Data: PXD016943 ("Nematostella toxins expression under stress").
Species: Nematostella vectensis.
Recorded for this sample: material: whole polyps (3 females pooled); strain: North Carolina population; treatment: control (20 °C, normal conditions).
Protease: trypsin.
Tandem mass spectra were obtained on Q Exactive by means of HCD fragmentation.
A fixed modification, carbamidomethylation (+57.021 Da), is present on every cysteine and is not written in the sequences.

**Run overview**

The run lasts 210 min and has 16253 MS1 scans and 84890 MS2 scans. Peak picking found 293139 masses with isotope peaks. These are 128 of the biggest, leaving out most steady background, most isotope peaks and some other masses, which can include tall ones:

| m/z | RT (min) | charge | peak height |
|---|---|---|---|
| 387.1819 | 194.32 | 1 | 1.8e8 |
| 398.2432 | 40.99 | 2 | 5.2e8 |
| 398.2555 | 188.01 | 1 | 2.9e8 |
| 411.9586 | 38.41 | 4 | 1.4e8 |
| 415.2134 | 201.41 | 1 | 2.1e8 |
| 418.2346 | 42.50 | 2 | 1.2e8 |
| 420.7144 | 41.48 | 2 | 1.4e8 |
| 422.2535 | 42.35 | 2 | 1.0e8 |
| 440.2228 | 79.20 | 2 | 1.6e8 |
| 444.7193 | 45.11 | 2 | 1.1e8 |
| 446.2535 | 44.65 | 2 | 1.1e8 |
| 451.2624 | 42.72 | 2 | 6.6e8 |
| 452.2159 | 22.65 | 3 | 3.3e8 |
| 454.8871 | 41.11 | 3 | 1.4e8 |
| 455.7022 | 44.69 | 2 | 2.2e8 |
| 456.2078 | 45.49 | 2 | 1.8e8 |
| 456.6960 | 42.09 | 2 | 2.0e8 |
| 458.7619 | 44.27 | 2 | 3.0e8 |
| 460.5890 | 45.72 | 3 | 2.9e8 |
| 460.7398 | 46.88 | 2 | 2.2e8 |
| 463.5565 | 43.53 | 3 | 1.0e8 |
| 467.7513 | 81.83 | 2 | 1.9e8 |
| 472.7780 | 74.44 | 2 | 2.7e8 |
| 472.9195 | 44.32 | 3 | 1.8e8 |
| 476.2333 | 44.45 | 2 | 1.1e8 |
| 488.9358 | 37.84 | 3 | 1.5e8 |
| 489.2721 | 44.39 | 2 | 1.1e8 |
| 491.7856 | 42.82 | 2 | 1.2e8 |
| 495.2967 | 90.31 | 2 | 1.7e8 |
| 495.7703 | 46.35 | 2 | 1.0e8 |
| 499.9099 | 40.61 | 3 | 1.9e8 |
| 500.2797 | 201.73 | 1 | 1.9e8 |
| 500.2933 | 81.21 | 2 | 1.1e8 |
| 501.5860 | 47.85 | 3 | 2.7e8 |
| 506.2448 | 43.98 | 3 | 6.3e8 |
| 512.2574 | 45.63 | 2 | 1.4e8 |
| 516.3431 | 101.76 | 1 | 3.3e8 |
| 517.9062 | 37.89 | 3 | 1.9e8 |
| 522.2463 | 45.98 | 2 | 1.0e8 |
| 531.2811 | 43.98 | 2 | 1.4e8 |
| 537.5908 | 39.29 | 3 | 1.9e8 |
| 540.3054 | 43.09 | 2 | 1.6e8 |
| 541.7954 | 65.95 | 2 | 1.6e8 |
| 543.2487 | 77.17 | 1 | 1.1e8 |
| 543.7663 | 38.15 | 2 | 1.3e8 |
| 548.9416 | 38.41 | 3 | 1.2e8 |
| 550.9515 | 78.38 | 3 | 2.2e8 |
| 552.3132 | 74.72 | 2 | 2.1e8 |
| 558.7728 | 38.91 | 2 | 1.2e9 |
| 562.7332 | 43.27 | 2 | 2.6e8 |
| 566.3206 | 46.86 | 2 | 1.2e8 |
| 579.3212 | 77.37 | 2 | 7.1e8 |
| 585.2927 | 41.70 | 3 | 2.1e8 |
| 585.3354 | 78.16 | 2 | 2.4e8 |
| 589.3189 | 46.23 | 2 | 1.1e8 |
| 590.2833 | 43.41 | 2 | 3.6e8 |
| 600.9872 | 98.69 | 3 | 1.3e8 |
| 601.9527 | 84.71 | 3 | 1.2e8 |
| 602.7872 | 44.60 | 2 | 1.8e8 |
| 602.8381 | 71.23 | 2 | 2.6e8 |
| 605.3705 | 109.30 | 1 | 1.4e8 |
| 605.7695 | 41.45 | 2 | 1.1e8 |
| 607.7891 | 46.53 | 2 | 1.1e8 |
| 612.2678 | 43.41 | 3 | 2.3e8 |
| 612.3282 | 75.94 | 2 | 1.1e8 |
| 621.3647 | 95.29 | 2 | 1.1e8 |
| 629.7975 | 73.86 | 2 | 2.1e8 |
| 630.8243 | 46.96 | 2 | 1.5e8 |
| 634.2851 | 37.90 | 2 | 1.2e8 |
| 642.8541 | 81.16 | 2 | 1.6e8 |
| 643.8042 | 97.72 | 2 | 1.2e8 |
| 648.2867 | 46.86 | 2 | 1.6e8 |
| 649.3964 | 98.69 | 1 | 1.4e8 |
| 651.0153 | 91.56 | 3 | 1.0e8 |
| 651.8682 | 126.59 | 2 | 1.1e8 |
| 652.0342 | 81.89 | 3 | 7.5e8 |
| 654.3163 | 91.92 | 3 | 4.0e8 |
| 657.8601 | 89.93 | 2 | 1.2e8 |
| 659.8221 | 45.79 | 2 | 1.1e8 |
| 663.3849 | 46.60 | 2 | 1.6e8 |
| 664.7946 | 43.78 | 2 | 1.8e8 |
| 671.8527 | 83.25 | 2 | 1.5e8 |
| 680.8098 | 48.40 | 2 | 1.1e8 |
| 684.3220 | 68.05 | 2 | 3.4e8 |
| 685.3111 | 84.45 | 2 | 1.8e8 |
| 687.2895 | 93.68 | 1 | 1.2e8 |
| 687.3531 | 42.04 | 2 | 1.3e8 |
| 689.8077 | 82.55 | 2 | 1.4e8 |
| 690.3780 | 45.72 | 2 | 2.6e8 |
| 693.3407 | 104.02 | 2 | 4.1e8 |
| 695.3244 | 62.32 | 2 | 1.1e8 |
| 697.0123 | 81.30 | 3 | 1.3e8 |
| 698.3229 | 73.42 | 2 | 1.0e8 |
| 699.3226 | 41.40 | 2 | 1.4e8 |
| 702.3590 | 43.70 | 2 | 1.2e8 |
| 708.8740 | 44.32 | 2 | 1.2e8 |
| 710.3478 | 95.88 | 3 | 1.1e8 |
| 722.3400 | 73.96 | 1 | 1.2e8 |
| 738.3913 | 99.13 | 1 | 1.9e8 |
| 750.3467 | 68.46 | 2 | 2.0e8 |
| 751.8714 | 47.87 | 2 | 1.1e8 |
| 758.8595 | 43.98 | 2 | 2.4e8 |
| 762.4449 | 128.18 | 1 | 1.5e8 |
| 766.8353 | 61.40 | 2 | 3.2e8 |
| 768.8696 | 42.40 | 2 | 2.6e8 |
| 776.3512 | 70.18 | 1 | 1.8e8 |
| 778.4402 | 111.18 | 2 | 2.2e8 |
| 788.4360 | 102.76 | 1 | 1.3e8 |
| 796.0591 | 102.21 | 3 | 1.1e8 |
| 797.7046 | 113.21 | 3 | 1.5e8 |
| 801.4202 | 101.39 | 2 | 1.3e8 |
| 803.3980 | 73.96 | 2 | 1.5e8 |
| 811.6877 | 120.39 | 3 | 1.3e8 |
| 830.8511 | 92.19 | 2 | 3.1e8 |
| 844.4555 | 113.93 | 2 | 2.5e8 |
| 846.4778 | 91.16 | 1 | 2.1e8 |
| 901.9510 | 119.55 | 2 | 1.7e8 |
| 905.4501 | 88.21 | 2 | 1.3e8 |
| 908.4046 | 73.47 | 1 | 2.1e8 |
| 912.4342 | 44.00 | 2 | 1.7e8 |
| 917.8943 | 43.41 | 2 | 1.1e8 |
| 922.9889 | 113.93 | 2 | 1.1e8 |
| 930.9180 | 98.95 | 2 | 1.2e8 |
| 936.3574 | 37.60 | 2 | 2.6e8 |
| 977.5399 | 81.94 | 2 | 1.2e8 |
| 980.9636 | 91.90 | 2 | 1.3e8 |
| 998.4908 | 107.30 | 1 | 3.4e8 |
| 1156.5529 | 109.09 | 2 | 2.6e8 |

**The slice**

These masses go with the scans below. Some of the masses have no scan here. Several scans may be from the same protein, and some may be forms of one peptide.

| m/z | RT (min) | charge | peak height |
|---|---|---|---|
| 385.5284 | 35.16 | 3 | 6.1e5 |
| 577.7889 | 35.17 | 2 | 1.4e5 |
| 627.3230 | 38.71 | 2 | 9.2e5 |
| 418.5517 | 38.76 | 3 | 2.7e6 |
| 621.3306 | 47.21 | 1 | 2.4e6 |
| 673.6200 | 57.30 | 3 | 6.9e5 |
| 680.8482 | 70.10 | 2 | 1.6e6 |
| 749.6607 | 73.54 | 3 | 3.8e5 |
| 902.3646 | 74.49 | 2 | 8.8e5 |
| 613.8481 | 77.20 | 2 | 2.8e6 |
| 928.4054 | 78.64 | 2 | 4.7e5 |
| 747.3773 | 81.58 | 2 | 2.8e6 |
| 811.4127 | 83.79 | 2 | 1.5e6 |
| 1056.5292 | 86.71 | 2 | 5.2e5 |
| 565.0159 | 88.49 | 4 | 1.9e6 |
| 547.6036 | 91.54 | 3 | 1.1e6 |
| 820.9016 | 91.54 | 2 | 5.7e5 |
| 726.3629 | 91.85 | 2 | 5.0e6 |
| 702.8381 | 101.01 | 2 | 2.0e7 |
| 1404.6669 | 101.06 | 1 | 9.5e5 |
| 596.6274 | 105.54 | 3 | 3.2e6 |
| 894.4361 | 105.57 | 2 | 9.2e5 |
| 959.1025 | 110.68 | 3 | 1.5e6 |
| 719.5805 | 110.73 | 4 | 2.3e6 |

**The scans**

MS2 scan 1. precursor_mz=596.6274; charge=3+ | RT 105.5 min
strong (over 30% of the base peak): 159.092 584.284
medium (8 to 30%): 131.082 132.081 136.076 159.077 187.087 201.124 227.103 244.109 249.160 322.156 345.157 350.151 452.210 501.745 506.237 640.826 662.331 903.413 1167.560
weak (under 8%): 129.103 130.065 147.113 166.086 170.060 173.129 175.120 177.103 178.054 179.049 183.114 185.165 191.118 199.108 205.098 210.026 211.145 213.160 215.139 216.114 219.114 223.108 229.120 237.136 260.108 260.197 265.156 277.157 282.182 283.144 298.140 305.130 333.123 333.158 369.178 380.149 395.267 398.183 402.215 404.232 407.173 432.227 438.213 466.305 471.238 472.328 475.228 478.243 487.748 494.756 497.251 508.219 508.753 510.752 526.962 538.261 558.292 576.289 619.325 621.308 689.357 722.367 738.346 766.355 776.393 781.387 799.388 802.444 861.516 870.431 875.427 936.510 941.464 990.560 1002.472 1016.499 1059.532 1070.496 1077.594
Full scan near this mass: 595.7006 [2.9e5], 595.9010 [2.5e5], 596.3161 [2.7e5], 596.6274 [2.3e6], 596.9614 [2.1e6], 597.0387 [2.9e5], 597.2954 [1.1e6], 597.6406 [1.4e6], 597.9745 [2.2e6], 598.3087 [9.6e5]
Ions assigned: 166.086 is y1 +F, 265.156 is y2 +V, 402.215 is y3 +H, 283.144 is y4²⁺ +Y, 662.331 is y5 +P, 799.388 is y6 +H, 870.431 is y7 +A, 941.464 is y8 +A, 471.238 is y8²⁺, 1070.496 is y9 +E, 1167.560 is y10 +P, 584.284 is y10²⁺, 640.826 is y11²⁺ +L, 722.367 is y12²⁺ +Y, 159.077 is b2 +TG, 345.157 is b3 +W, 508.219 is b4 +Y, 621.308 is b5 +L, 131.082 is a2, 199.108 is internal PE-CO, 211.145 is internal LP, 216.114 is internal GW-CO, 227.103 is internal PE, 237.136 is internal HV, 244.109 is internal GW, 249.160 is internal YL-CO, 277.157 is internal YL, 298.140 is internal PEA, 322.156 is internal WY-CO, 350.151 is internal WY, 369.178 is internal PEAA, 398.183 is internal HPY, 407.173 is internal GWY, 497.251 is internal PYHV, 506.237 is internal PEAAH, 136.076 is imm Y, 159.092 is imm W
Possible sequences: {"TGWYLPEAAHPYHVF": 0.99}
Source protein: DJ-1/PfpI domain-containing protein (NEMVEDRAFT_v1g231045, A7SWG9)

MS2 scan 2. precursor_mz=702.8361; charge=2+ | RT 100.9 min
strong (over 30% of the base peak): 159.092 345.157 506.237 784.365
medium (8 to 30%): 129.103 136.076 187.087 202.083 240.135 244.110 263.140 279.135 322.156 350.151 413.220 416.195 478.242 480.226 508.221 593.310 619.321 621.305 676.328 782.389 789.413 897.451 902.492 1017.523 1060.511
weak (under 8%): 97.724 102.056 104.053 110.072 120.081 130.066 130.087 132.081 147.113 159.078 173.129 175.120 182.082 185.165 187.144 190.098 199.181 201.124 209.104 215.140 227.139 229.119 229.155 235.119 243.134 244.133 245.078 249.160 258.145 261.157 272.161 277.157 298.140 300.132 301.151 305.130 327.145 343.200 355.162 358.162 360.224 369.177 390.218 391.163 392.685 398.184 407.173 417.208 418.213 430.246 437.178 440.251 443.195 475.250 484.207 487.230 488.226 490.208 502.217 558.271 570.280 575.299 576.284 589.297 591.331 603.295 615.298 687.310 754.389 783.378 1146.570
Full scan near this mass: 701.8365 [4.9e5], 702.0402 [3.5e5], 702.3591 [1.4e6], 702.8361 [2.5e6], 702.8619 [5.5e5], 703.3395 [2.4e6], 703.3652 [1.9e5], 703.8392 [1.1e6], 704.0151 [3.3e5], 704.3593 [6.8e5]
Compared with scan 1, this peptide measures about 383.20 Da lighter. Recurring here: that scan's b2, b3, b4 and b5. Moved by the same mass: that scan's y5 to 279.135 (y2 here), y6 to 416.195 (y3 here), y7 to 487.230 (y4 here), y8 to 558.271 (y5 here), y9 to 687.310 (y6 here).
Ions assigned: 182.082 is y1 +Y, 279.135 is y2 +P, 416.195 is y3 +H, 487.230 is y4 +A, 558.271 is y5 +A, 687.310 is y6 +E, 784.365 is y7 +P, 392.685 is y7²⁺, 897.451 is y8 +L, 1060.511 is y9 +Y, 159.078 is b2 +TG, 345.157 is b3 +W, 508.221 is b4 +Y, 621.305 is b5 +L, 398.184 is y3-H2O, 327.145 is b3-H2O, 490.208 is b4-H2O, 603.295 is b5-H2O, 480.226 is a4, 593.310 is a5, 209.104 is internal AH, 235.119 is internal HP, 244.110 is internal GW, 249.160 is internal YL-CO, 277.157 is internal YL, 298.140 is internal PEA, 322.156 is internal WY-CO, 350.151 is internal WY, 369.177 is internal PEAA, 407.173 is internal GWY, 506.237 is internal PEAAH, 102.056 is imm E, 110.072 is imm H, 136.076 is imm Y, 159.092 is imm W
Possible sequences: {"TGWYLPEAAHPY": 0.99}
Source protein: DJ-1/PfpI domain-containing protein (NEMVEDRAFT_v1g231045, A7SWG9)

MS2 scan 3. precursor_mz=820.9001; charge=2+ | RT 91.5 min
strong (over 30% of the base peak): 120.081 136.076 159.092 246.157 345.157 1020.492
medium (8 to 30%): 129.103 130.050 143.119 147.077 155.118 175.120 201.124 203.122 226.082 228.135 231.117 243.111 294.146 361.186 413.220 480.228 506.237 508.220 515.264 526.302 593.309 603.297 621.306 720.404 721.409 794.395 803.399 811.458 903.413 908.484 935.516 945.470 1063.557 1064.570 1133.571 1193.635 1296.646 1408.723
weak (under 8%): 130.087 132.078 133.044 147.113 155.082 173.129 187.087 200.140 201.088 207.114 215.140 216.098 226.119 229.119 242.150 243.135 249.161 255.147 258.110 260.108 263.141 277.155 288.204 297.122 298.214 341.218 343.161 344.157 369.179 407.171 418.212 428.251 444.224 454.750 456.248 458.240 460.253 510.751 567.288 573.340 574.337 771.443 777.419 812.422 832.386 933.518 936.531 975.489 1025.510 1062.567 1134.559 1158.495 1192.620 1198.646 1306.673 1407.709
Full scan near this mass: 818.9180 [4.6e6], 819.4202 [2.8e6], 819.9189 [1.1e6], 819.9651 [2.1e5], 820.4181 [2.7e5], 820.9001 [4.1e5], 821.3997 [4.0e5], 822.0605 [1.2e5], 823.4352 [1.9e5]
Compared with scan 1, this peptide measures about 147.07 Da lighter. The peaks in common include scan 1's b3, b4 and b5. Shifted by that mass, divided by the ion's charge: scan 1's y3 to 255.147 (y2 here), y5 to 515.264 (y4 here), y8 to 794.395 (y7 here), y10 to 1020.492 (y9 here), y10²⁺ to 510.751 (y9²⁺ here).
Ions assigned: 255.147 is y2 +HV, 418.212 is y3 +Y, 515.264 is y4 +P, 794.395 is y7 +AAH, 1020.492 is y9 +PE, 510.751 is y9²⁺, 1133.571 is y10 +L, 567.288 is y10²⁺, 1296.646 is y11 +Y, 345.157 is b3 +TGW, 508.220 is b4 +Y, 621.306 is b5 +L, 603.297 is b5-H2O, 480.228 is a4, 593.309 is a5, 369.179 is internal PEAA, 407.171 is internal GWY, 506.237 is internal PEAAH, 136.076 is imm Y, 159.092 is imm W
Possible sequences: {"TGWYLPEAAHPYHV": 0.99}
Source protein: DJ-1/PfpI domain-containing protein (NEMVEDRAFT_v1g231045, A7SWG9)

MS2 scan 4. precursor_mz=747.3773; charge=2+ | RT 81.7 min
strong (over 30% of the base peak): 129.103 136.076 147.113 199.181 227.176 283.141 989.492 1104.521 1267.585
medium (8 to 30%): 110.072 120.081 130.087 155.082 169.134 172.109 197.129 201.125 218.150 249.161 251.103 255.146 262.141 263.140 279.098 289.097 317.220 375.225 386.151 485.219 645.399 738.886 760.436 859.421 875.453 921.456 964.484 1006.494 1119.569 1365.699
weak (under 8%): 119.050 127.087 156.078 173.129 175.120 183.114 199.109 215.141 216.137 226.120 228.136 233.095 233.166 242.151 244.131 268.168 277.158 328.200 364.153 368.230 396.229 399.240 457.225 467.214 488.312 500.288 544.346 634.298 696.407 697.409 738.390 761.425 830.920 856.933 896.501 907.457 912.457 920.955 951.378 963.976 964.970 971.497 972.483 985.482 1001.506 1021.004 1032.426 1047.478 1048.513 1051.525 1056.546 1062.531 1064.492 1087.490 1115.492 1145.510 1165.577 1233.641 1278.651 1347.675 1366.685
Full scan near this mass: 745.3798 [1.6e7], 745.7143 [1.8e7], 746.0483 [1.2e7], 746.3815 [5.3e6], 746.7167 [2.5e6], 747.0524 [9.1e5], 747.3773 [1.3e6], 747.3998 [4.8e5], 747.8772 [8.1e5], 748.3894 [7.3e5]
Ions assigned: 147.113 is y1 +K, 218.150 is y2 +A, 317.220 is y3 +V, 544.346 is y5 +NI, 645.399 is y6 +T, 875.453 is y8 +DD, 989.492 is y9 +N, 1104.521 is y10 +D, 1267.585 is y11 +Y, 634.298 is y11²⁺, 227.176 is b2 +LL, 129.103 is y1-H2O, 130.087 is y1-NH3, 201.125 is y2-NH3, 1087.490 is y10-NH3, 199.181 is a2, 228.136 is internal NI, 249.161 is internal LY-CO, 251.103 is internal YD-CO, 277.158 is internal LY, 279.098 is internal YD, 136.076 is imm Y
Possible sequences: {"LLYDNDDTNIVAK": 0.90}
Source protein: Neurexin-4 (NEMVEDRAFT_v1g240263, A7RRW5)

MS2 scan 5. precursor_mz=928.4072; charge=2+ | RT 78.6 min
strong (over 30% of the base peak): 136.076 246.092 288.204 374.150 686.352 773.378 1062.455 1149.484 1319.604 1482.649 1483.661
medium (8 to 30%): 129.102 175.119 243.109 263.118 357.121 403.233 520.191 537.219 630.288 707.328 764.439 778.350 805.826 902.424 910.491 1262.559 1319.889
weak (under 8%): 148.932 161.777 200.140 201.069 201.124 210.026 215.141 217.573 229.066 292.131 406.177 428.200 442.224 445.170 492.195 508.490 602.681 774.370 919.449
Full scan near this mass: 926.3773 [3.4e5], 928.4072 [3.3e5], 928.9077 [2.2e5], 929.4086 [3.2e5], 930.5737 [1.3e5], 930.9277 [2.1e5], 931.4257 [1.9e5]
Ions assigned: 175.119 is y1 +R, 288.204 is y2 +L, 403.233 is y3 +D, 686.352 is y6 +PGE, 773.378 is y7 +S, 902.424 is y8 +E, 1062.455 is y9 +C, 1149.484 is y10 +S, 1262.559 is y11 +L, 1319.604 is y12 +G, 1482.649 is y13 +Y, 246.092 is b2 +MN, 374.150 is b3 +Q, 537.219 is b4 +Y, 707.328 is b6 +GL, 229.066 is b2-NH3, 357.121 is b3-NH3, 520.191 is b4-NH3, 201.124 is internal LS, 243.109 is internal NQ, 292.131 is internal QY, 136.076 is imm Y, 1483.661 is y13 M+1
Possible sequences: {"MNQYGLSCESPGEDLR": 0.99}
Source protein: Glucosamine 6-phosphate N-acetyltransferase (NEMVEDRAFT_v1g107874, A7S7U8)

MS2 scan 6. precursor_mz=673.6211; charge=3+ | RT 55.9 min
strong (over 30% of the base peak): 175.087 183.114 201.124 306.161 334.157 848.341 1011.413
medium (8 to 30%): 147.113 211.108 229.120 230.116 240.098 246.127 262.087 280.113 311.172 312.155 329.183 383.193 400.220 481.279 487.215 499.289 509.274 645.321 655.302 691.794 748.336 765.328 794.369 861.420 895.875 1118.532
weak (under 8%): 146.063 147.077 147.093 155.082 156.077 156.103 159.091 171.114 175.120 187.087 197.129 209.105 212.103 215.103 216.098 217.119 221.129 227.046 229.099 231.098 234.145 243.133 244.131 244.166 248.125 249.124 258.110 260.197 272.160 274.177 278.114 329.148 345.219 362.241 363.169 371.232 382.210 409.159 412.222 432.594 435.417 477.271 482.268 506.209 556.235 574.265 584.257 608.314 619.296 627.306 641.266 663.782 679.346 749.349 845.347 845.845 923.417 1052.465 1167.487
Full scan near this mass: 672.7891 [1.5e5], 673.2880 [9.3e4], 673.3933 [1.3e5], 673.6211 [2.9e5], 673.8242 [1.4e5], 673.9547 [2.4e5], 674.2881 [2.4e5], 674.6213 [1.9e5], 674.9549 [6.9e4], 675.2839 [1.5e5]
Ions assigned: 147.113 is y1 +K, 234.145 is y2 +S, 362.241 is y3 +K, 477.271 is y4 +D, 608.314 is y5 +M, 679.346 is y6 +A, 794.369 is y7 +D, 923.417 is y8 +E, 1052.465 is y9 +E, 1167.487 is y10 +D, 641.266 is y11²⁺ +N, 691.794 is y12²⁺ +T, 765.328 is y13²⁺ +F, 845.347 is y14²⁺ +C, 895.875 is y15²⁺ +T, 229.120 is b2 +EV, 217.119 is y2-NH3, 345.219 is y3-NH3, 211.108 is b2-H2O, 312.155 is b3-H2O, 201.124 is a2, 363.169 is internal FTN, 845.845 is y14²⁺ M+1
Possible sequences: {"EVTCFTNDEEDAMDKSK": 0.99}
Source protein: a variant or close relative of DJ-1/PfpI domain-containing protein (NEMVEDRAFT_v1g231045, A7SWG9)

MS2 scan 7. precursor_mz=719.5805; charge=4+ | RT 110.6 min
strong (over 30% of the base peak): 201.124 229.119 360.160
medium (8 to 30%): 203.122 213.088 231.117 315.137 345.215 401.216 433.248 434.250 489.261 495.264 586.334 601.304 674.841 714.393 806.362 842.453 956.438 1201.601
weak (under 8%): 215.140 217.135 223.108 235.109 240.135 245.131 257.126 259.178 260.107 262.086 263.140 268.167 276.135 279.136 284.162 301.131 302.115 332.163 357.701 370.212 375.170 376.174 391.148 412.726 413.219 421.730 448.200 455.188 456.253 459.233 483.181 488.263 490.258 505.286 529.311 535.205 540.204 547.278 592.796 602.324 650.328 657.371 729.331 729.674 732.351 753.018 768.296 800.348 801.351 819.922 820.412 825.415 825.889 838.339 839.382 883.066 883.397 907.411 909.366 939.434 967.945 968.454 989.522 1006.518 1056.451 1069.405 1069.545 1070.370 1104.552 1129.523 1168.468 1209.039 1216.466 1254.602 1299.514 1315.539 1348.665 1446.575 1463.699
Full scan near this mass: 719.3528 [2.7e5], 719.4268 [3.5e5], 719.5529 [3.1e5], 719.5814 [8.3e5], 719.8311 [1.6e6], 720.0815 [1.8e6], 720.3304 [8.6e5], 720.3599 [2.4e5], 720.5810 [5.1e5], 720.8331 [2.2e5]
Ions assigned: 401.216 is y3 +PER, 529.311 is y4 +K, 586.334 is y5 +G, 657.371 is y6 +A, 714.393 is y7 +G, 357.701 is y7²⁺, 842.453 is y8 +Q, 421.730 is y8²⁺, 989.522 is y9 +F, 495.264 is y9²⁺, 1104.552 is y10 +D, 1201.601 is y11 +P, 601.304 is y11²⁺, 1348.665 is y12 +F, 674.841 is y12²⁺, 1463.699 is y13 +D, 732.351 is y13²⁺, 939.434 is y16²⁺ +PMW, 967.945 is y17²⁺ +G, 729.331 is y20³⁺ +GGH, 753.018 is y21³⁺ +A, 1209.039 is y22²⁺ +C, 806.362 is y22³⁺, 839.382 is y23³⁺ +V, 883.066 is y24³⁺ +M, 229.119 is b2 +DI, 360.160 is b3 +M, 459.233 is b4 +V, 825.415 is y8-NH3, 412.726 is y8-H2O²⁺, 413.219 is y8-NH3²⁺, 592.796 is y11-NH3²⁺, 201.124 is a2, 332.163 is a3, 203.122 is internal MV-CO, 213.088 is internal PD, 231.117 is internal MV, 245.131 is internal IM, 257.126 is internal QGA, 260.107 is internal VC, 276.135 is internal FQ, 302.115 is internal WD, 391.148 is internal MVC, 883.397 is y24³⁺ M+1, 968.454 is y17²⁺ M+1
Possible sequences: {"DIMVCAGGHGPMWDFPDFQGAGKPER": 0.99}
Source protein: DJ-1/PfpI domain-containing protein (NEMVEDRAFT_v1g231045, A7SWG9)

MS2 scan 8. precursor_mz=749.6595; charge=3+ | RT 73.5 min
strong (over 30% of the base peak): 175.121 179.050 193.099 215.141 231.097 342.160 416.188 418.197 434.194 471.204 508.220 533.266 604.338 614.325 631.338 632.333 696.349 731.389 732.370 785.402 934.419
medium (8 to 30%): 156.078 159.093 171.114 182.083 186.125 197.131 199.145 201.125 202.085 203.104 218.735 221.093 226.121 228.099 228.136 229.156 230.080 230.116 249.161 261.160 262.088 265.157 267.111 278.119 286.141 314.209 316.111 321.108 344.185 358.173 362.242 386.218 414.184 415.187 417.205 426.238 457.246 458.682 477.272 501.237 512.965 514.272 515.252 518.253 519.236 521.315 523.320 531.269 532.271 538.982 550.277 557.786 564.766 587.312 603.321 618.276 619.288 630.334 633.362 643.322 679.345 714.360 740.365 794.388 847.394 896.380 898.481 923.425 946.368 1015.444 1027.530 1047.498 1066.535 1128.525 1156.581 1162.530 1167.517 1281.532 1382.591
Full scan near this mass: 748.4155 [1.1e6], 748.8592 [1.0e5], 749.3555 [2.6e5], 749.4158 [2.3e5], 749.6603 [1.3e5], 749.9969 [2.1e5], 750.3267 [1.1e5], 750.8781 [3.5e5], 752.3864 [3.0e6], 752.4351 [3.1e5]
Ions assigned: none made
Possible sequences: unassigned

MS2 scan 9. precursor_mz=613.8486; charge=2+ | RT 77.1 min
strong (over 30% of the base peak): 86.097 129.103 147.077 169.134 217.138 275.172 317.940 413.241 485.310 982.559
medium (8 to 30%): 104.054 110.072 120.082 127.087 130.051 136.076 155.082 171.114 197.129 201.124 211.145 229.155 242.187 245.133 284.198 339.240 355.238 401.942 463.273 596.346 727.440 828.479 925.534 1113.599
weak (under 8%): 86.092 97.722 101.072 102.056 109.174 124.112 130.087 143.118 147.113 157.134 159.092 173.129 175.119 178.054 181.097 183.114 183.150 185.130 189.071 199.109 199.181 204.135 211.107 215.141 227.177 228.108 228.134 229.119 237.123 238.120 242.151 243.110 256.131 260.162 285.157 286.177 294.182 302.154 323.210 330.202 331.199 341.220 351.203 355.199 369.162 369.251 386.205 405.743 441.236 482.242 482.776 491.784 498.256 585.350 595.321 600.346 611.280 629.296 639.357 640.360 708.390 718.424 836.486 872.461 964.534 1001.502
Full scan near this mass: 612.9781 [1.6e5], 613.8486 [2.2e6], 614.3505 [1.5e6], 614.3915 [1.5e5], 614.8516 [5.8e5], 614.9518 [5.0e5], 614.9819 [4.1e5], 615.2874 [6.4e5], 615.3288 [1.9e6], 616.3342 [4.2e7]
Ions assigned: 147.077 is y1 +Q, 275.172 is y2 +K, 485.310 is y4 +PI, 727.440 is y6 +IE, 828.479 is y7 +T, 925.534 is y8 +P, 463.273 is y8²⁺, 982.559 is y9 +G, 491.784 is y9²⁺, 1113.599 is y10 +M, 245.133 is b2 +IM, 302.154 is b3 +G, 130.051 is y1-NH3, 596.346 is y5-H2O, 405.743 is y7-H2O²⁺, 482.776 is y9-H2O²⁺, 482.242 is b5-H2O, 217.138 is a2, 127.087 is internal GP-CO, 155.082 is internal GP, 171.114 is internal PT-CO, 181.097 is internal PT-H2O, 183.150 is internal PI-CO, 189.071 is internal MG, 197.129 is internal TI-H2O, 199.109 is internal PT, 211.145 is internal PI, 215.141 is internal TI, 238.120 is internal GPT-H2O, 242.187 is internal IK, 256.131 is internal GPT, 339.240 is internal PIK, 441.236 is internal PTIE, 86.097 is imm L/I, 101.072 is imm Q, 102.056 is imm E, 104.054 is imm M
Possible sequences: {"IMGPTIEPIKQ": 0.99}
Source protein: Neurexin-4 (NEMVEDRAFT_v1g240263, A7RRW5)

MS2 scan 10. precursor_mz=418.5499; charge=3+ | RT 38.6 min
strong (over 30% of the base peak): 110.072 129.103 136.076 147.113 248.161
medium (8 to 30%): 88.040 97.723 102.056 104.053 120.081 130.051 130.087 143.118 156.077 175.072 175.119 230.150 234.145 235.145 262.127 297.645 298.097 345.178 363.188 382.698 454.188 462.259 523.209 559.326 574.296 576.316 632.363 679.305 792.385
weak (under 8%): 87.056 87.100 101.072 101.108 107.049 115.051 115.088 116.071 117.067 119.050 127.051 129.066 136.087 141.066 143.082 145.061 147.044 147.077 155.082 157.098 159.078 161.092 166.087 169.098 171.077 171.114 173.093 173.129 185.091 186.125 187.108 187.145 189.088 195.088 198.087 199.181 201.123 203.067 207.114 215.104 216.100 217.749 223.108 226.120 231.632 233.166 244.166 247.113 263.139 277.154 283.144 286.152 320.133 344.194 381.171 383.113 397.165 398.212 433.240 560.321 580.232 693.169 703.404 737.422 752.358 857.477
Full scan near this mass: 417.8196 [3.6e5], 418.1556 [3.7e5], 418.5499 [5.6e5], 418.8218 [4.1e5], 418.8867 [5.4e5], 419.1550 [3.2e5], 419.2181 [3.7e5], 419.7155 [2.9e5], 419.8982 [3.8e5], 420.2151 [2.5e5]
Ions assigned: 147.113 is y1 +K, 248.161 is y2 +T, 363.188 is y3 +D, 462.259 is y4 +V, 231.632 is y4²⁺, 632.363 is y6 +GI, 703.404 is y7 +A, 857.477 is y9 +GP, 397.165 is b3 +VCH, 454.188 is b4 +G, 679.305 is b7 +PAG, 792.385 is b8 +I, 129.103 is y1-H2O, 130.087 is y1-NH3, 230.150 is y2-H2O, 116.071 is y2-NH3²⁺, 345.178 is y3-H2O, 173.093 is y3-H2O²⁺, 226.120 is internal GPA, 283.144 is internal GPAG, 88.040 is imm D, 101.108 is imm K, 110.072 is imm H
Possible sequences: {"VCHGPAGIVDTK": 0.99}
Source protein: DJ-1/PfpI domain-containing protein (NEMVEDRAFT_v1g231045, A7SWG9)

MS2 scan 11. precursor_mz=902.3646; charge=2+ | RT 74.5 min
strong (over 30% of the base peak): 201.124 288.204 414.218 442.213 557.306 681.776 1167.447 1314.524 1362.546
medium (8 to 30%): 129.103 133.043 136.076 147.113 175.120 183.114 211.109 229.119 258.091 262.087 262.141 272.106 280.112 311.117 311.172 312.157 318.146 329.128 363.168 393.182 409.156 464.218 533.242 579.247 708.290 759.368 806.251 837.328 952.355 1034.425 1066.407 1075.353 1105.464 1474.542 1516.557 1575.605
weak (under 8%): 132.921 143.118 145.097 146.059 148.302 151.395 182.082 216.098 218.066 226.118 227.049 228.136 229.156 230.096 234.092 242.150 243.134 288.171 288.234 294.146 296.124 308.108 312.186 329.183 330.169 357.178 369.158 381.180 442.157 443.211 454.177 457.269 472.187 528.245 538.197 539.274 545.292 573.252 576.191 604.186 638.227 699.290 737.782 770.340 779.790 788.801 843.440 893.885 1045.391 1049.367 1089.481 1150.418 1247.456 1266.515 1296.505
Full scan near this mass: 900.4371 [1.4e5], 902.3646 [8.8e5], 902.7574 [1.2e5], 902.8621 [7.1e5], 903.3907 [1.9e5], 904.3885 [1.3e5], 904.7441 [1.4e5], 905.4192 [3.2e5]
Relative to scan 6, the neutral mass is about 215.13 Da lighter. Shared peaks include scan 6's b2 and y1. Shifted by that mass: that scan's y4 to 262.141 (y2 here), y5 to 393.182 (y3 here), y6 to 464.218 (y4 here), y7 to 579.247 (y5 here), y8 to 708.290 (y6 here).
Ions assigned: 147.113 is y1 +K, 262.141 is y2 +D, 393.182 is y3 +M, 464.218 is y4 +A, 579.247 is y5 +D, 708.290 is y6 +E, 837.328 is y7 +E, 952.355 is y8 +D, 1066.407 is y9 +N, 1167.447 is y10 +T, 1314.524 is y11 +F, 1474.542 is y12 +C, 737.782 is y12²⁺, 1575.605 is y13 +T, 229.119 is b2 +EV, 330.169 is b3 +T, 129.103 is y1-H2O, 1049.367 is y9-NH3, 1150.418 is y10-NH3, 1296.505 is y11-H2O, 779.790 is y13-NH3²⁺, 211.109 is b2-H2O, 312.157 is b3-H2O, 472.187 is b4-H2O, 201.124 is a2, 363.168 is internal FTN, 409.156 is internal TCF, 133.043 is imm C(cam)
Possible sequences: {"EVTCFTNDEEDAMDK": 0.99}
Source protein: a variant or close relative of DJ-1/PfpI domain-containing protein (NEMVEDRAFT_v1g231045, A7SWG9)

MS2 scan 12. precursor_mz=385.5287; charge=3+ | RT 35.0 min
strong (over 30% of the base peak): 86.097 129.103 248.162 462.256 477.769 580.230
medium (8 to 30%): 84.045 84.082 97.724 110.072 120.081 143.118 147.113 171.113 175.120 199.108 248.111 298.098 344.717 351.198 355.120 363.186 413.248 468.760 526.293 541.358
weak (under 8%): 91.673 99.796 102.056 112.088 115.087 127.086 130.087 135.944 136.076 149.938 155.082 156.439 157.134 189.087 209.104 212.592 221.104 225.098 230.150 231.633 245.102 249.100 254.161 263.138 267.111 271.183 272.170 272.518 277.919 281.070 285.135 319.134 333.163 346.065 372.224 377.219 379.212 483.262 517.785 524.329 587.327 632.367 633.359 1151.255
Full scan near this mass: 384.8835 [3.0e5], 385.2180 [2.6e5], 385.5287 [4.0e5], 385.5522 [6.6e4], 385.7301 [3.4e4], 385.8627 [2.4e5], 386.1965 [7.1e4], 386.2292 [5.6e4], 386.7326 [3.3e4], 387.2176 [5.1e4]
Compared with scan 10, the neutral mass is about 99.06 Da lighter. Shared peaks include that scan's y1, y2, y3, y4, y4²⁺ and y6. Moved by the same mass: that scan's b3 to 298.098 (b2 here), b4 to 355.120 (b3 here), b7 to 580.230 (b6 here).
Ions assigned: 147.113 is y1 +K, 248.162 is y2 +T, 363.186 is y3 +D, 462.256 is y4 +V, 231.633 is y4²⁺, 632.367 is y6 +GI, 298.098 is b2 +CH, 355.120 is b3 +G, 580.230 is b6 +PAG, 129.103 is y1-H2O, 130.087 is y1-NH3, 230.150 is y2-H2O, 127.086 is internal GP-CO, 143.118 is internal GI-CO, 155.082 is internal GP, 171.113 is internal GI, 84.082 is imm K-NH3, 86.097 is imm L/I, 110.072 is imm H
Possible sequences: {"CHGPAGIVDTK": 0.99}
Source protein: DJ-1/PfpI domain-containing protein (NEMVEDRAFT_v1g231045, A7SWG9)

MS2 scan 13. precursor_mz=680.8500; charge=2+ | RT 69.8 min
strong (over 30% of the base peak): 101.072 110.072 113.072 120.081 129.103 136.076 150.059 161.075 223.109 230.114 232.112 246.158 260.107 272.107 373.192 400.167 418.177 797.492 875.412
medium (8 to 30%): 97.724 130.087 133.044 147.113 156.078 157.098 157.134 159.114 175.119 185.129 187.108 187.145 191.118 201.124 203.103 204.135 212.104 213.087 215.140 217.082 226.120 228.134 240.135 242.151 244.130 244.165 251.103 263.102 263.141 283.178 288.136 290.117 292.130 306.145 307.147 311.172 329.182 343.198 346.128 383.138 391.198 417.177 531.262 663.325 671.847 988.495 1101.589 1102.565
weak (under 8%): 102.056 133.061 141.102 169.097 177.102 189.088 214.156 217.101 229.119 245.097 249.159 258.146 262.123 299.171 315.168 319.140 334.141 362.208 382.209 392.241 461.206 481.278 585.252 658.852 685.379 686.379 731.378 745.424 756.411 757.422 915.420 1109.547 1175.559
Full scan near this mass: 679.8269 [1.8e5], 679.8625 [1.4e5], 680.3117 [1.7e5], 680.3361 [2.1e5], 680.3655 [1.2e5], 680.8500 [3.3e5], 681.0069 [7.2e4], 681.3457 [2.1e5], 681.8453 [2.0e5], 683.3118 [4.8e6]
Ions assigned: 147.113 is y1 +K, 204.135 is y2 +G, 362.208 is y4 +AS, 875.412 is y9, 988.495 is y10 +L, 1101.589 is y11 +L, 260.107 is b2 +CV, 373.192 is b3 +L, 129.103 is y1-H2O, 130.087 is y1-NH3, 187.108 is y2-NH3, 133.044 is a1, 232.112 is a2, 212.104 is internal AAS-H2O, 226.120 is internal TAA-H2O, 230.114 is internal AAS, 244.130 is internal TAA, 585.252 is internal PDETAA, 102.056 is imm E
Possible sequences: {"CVLLPDETAASGK": 0.99}
Source protein: FZ domain-containing protein (NEMVEDRAFT_v1g246995, A7SRT2)

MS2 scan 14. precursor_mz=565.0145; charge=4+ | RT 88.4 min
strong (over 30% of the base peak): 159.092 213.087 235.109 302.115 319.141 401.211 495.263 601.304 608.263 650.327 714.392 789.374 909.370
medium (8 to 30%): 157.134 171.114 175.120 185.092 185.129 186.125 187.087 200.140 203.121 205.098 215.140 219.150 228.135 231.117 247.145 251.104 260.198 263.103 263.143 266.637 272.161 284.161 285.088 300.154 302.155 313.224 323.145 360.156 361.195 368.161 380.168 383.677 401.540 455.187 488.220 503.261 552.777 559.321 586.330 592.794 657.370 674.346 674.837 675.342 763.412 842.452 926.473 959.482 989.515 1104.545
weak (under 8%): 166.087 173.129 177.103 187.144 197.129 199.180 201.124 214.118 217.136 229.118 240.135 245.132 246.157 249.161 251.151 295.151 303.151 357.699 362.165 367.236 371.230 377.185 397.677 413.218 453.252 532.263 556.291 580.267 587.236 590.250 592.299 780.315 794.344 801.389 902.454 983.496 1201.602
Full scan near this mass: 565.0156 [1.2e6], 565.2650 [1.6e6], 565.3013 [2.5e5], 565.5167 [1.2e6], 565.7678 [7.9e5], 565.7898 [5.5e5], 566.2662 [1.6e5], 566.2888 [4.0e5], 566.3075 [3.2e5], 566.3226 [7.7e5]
Compared with scan 7, the neutral mass is about 618.26 Da lighter. Shared peaks include that scan's y7²⁺, y8, y9, y9²⁺, y10, y11, y11²⁺ and y12²⁺.
Ions assigned: 175.120 is y1 +R, 401.211 is y3 +PE, 586.330 is y5 +GK, 657.370 is y6 +A, 714.392 is y7 +G, 357.699 is y7²⁺, 842.452 is y8 +Q, 989.515 is y9 +F, 495.263 is y9²⁺, 1104.545 is y10 +D, 552.777 is y10²⁺, 1201.602 is y11 +P, 601.304 is y11²⁺, 674.837 is y12²⁺ +F, 323.145 is b4, 380.168 is b5 +G, 608.263 is b7 +PM, 794.344 is b8 +W, 397.677 is b8²⁺, 909.370 is b9 +D, 455.187 is b9²⁺, 413.218 is y8-NH3²⁺, 592.299 is y11-H2O²⁺, 592.794 is y11-NH3²⁺, 590.250 is b7-H2O, 295.151 is a4, 580.267 is a7, 185.092 is internal PD-CO, 186.125 is internal GK, 213.087 is internal PD, 217.136 is internal FP-CO, 235.109 is internal DF-CO, 245.132 is internal FP, 263.103 is internal DF, 302.115 is internal WD, 360.156 is internal DFP, 159.092 is imm W, 675.342 is y12²⁺ M+1
Possible sequences: {"AGGHGPMWDFPDFQGAGKPER": 0.99}
Source protein: DJ-1/PfpI domain-containing protein (NEMVEDRAFT_v1g231045, A7SWG9)

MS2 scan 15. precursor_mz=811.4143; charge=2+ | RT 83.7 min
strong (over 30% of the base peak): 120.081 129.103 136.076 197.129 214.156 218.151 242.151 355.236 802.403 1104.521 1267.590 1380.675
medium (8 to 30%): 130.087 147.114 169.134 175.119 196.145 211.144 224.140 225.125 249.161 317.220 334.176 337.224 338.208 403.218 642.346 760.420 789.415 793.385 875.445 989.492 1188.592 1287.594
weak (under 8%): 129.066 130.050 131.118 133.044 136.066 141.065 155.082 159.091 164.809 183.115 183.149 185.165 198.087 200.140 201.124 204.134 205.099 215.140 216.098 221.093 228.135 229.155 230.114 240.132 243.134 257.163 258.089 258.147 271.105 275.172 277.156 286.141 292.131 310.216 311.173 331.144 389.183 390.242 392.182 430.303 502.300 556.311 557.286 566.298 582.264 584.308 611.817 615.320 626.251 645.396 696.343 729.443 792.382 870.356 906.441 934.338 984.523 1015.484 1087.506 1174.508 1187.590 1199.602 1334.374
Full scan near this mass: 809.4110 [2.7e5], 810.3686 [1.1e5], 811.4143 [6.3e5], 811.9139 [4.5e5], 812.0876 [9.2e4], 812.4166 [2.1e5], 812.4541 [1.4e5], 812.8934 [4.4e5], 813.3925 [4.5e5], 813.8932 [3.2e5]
Relative to scan 4, the neutral mass is about 128.07 Da heavier. Shared peaks include scan 4's y1, y2, y3, y6, y8, y9, y10 and y11.
Ions assigned: 147.114 is y1 +K, 218.151 is y2 +A, 317.220 is y3 +V, 430.303 is y4 +I, 645.396 is y6 +TN, 760.420 is y7 +D, 875.445 is y8 +D, 989.492 is y9 +N, 1104.521 is y10 +D, 1267.590 is y11 +Y, 1380.675 is y12 +L, 242.151 is b2 +QL, 355.236 is b3 +L, 129.103 is y1-H2O, 130.087 is y1-NH3, 200.140 is y2-H2O, 201.124 is y2-NH3, 224.140 is b2-H2O, 225.125 is b2-NH3, 337.224 is b3-H2O, 338.208 is b3-NH3, 615.320 is b5-H2O, 1174.508 is b10-H2O, 1287.594 is b11-H2O, 214.156 is a2, 802.403 is p-H2O²⁺, 198.087 is internal TN-H2O, 216.098 is internal TN, 228.135 is internal NI, 249.161 is internal LY-CO, 277.156 is internal LY, 390.242 is internal LLY, 392.182 is internal LYD, 136.076 is imm Y
Possible sequences: {"QLLYDNDDTNIVAK": 0.99}
Source protein: Neurexin-4 (NEMVEDRAFT_v1g240263, A7RRW5)

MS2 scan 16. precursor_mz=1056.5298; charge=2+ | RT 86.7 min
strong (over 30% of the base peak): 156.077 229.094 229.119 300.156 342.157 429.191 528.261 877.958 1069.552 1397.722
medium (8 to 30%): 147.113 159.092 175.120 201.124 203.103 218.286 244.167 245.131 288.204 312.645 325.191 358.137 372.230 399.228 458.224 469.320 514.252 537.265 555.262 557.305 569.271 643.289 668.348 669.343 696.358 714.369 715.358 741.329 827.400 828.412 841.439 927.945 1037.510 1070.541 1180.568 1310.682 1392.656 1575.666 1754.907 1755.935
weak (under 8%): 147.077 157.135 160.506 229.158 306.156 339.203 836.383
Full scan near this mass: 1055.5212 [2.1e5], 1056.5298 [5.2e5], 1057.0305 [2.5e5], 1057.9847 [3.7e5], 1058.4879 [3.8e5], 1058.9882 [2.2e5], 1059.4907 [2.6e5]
Ions assigned: 147.113 is y1 +K, 244.167 is y2 +P, 469.320 is y4 +PK, 841.439 is y8, 1069.552 is y10 +PM, 1310.682 is y12 +LQ, 1397.722 is y13 +S, 1754.907 is y16 +PFI, 877.958 is y16²⁺, 229.094 is b2 +NN, 358.137 is b3 +E, 1180.568 is y11-NH3, 339.203 is internal LQP
Possible sequences: {"NNEPFISLQPMGGEEPKPK": 0.99}
Source protein: Neurexin-4 (NEMVEDRAFT_v1g240263, A7RRW5)

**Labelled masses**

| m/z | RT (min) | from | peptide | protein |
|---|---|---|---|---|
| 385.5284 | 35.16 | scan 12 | CHGPAGIVDTK | DJ-1/PfpI domain-containing protein (A7SWG9) |
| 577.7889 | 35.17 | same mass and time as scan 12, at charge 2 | CHGPAGIVDTK | DJ-1/PfpI domain-containing protein (A7SWG9) |
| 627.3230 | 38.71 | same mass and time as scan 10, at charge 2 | VCHGPAGIVDTK | DJ-1/PfpI domain-containing protein (A7SWG9) |
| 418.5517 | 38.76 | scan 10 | VCHGPAGIVDTK | DJ-1/PfpI domain-containing protein (A7SWG9) |
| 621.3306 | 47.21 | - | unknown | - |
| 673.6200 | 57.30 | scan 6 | EVTCFTNDEEDAMDKSK | a variant or close relative of DJ-1/PfpI domain-containing protein (A7SWG9) |
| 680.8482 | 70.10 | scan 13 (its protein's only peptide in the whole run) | CVLLPDETAASGK | FZ domain-containing protein (A7SRT2) (rests on one peptide) |
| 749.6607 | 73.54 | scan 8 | unknown | - |
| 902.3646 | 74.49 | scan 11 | EVTCFTNDEEDAMDK | a variant or close relative of DJ-1/PfpI domain-containing protein (A7SWG9) |
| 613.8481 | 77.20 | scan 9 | IMGPTIEPIKQ | Neurexin-4 (A7RRW5) |
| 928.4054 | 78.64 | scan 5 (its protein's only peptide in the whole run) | MNQYGLSCESPGEDLR | Glucosamine 6-phosphate N-acetyltransferase (A7S7U8) (rests on one peptide) |
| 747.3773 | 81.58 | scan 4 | LLYDNDDTNIVAK | Neurexin-4 (A7RRW5) |
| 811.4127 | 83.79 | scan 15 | QLLYDNDDTNIVAK | Neurexin-4 (A7RRW5) |
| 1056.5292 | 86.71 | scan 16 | NNEPFISLQPMGGEEPKPK | Neurexin-4 (A7RRW5) |
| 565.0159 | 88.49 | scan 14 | AGGHGPMWDFPDFQGAGKPER | DJ-1/PfpI domain-containing protein (A7SWG9) |
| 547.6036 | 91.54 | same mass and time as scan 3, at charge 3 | TGWYLPEAAHPYHV | DJ-1/PfpI domain-containing protein (A7SWG9) |
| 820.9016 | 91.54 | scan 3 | TGWYLPEAAHPYHV | DJ-1/PfpI domain-containing protein (A7SWG9) |
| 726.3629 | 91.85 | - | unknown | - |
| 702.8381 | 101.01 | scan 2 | TGWYLPEAAHPY | DJ-1/PfpI domain-containing protein (A7SWG9) |
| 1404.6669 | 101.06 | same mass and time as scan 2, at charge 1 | TGWYLPEAAHPY | DJ-1/PfpI domain-containing protein (A7SWG9) |
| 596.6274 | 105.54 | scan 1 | TGWYLPEAAHPYHVF | DJ-1/PfpI domain-containing protein (A7SWG9) |
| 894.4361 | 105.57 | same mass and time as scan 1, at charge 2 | TGWYLPEAAHPYHVF | DJ-1/PfpI domain-containing protein (A7SWG9) |
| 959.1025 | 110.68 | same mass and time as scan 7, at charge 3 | DIMVCAGGHGPMWDFPDFQGAGKPER | DJ-1/PfpI domain-containing protein (A7SWG9) |
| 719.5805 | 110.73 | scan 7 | DIMVCAGGHGPMWDFPDFQGAGKPER | DJ-1/PfpI domain-containing protein (A7SWG9) |

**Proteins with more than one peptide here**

- Scans 1, 2, 3, 6, 7, 10, 11, 12 and 14: 9 peptides of DJ-1/PfpI domain-containing protein (NEMVEDRAFT_v1g231045, A7SWG9) or of its close relatives.
- Scans 4, 9, 15 and 16: 4 peptides of Neurexin-4 (NEMVEDRAFT_v1g240263, A7RRW5). These scans cover residues 1038-1061 and 1154-1172 of its 1177 residues.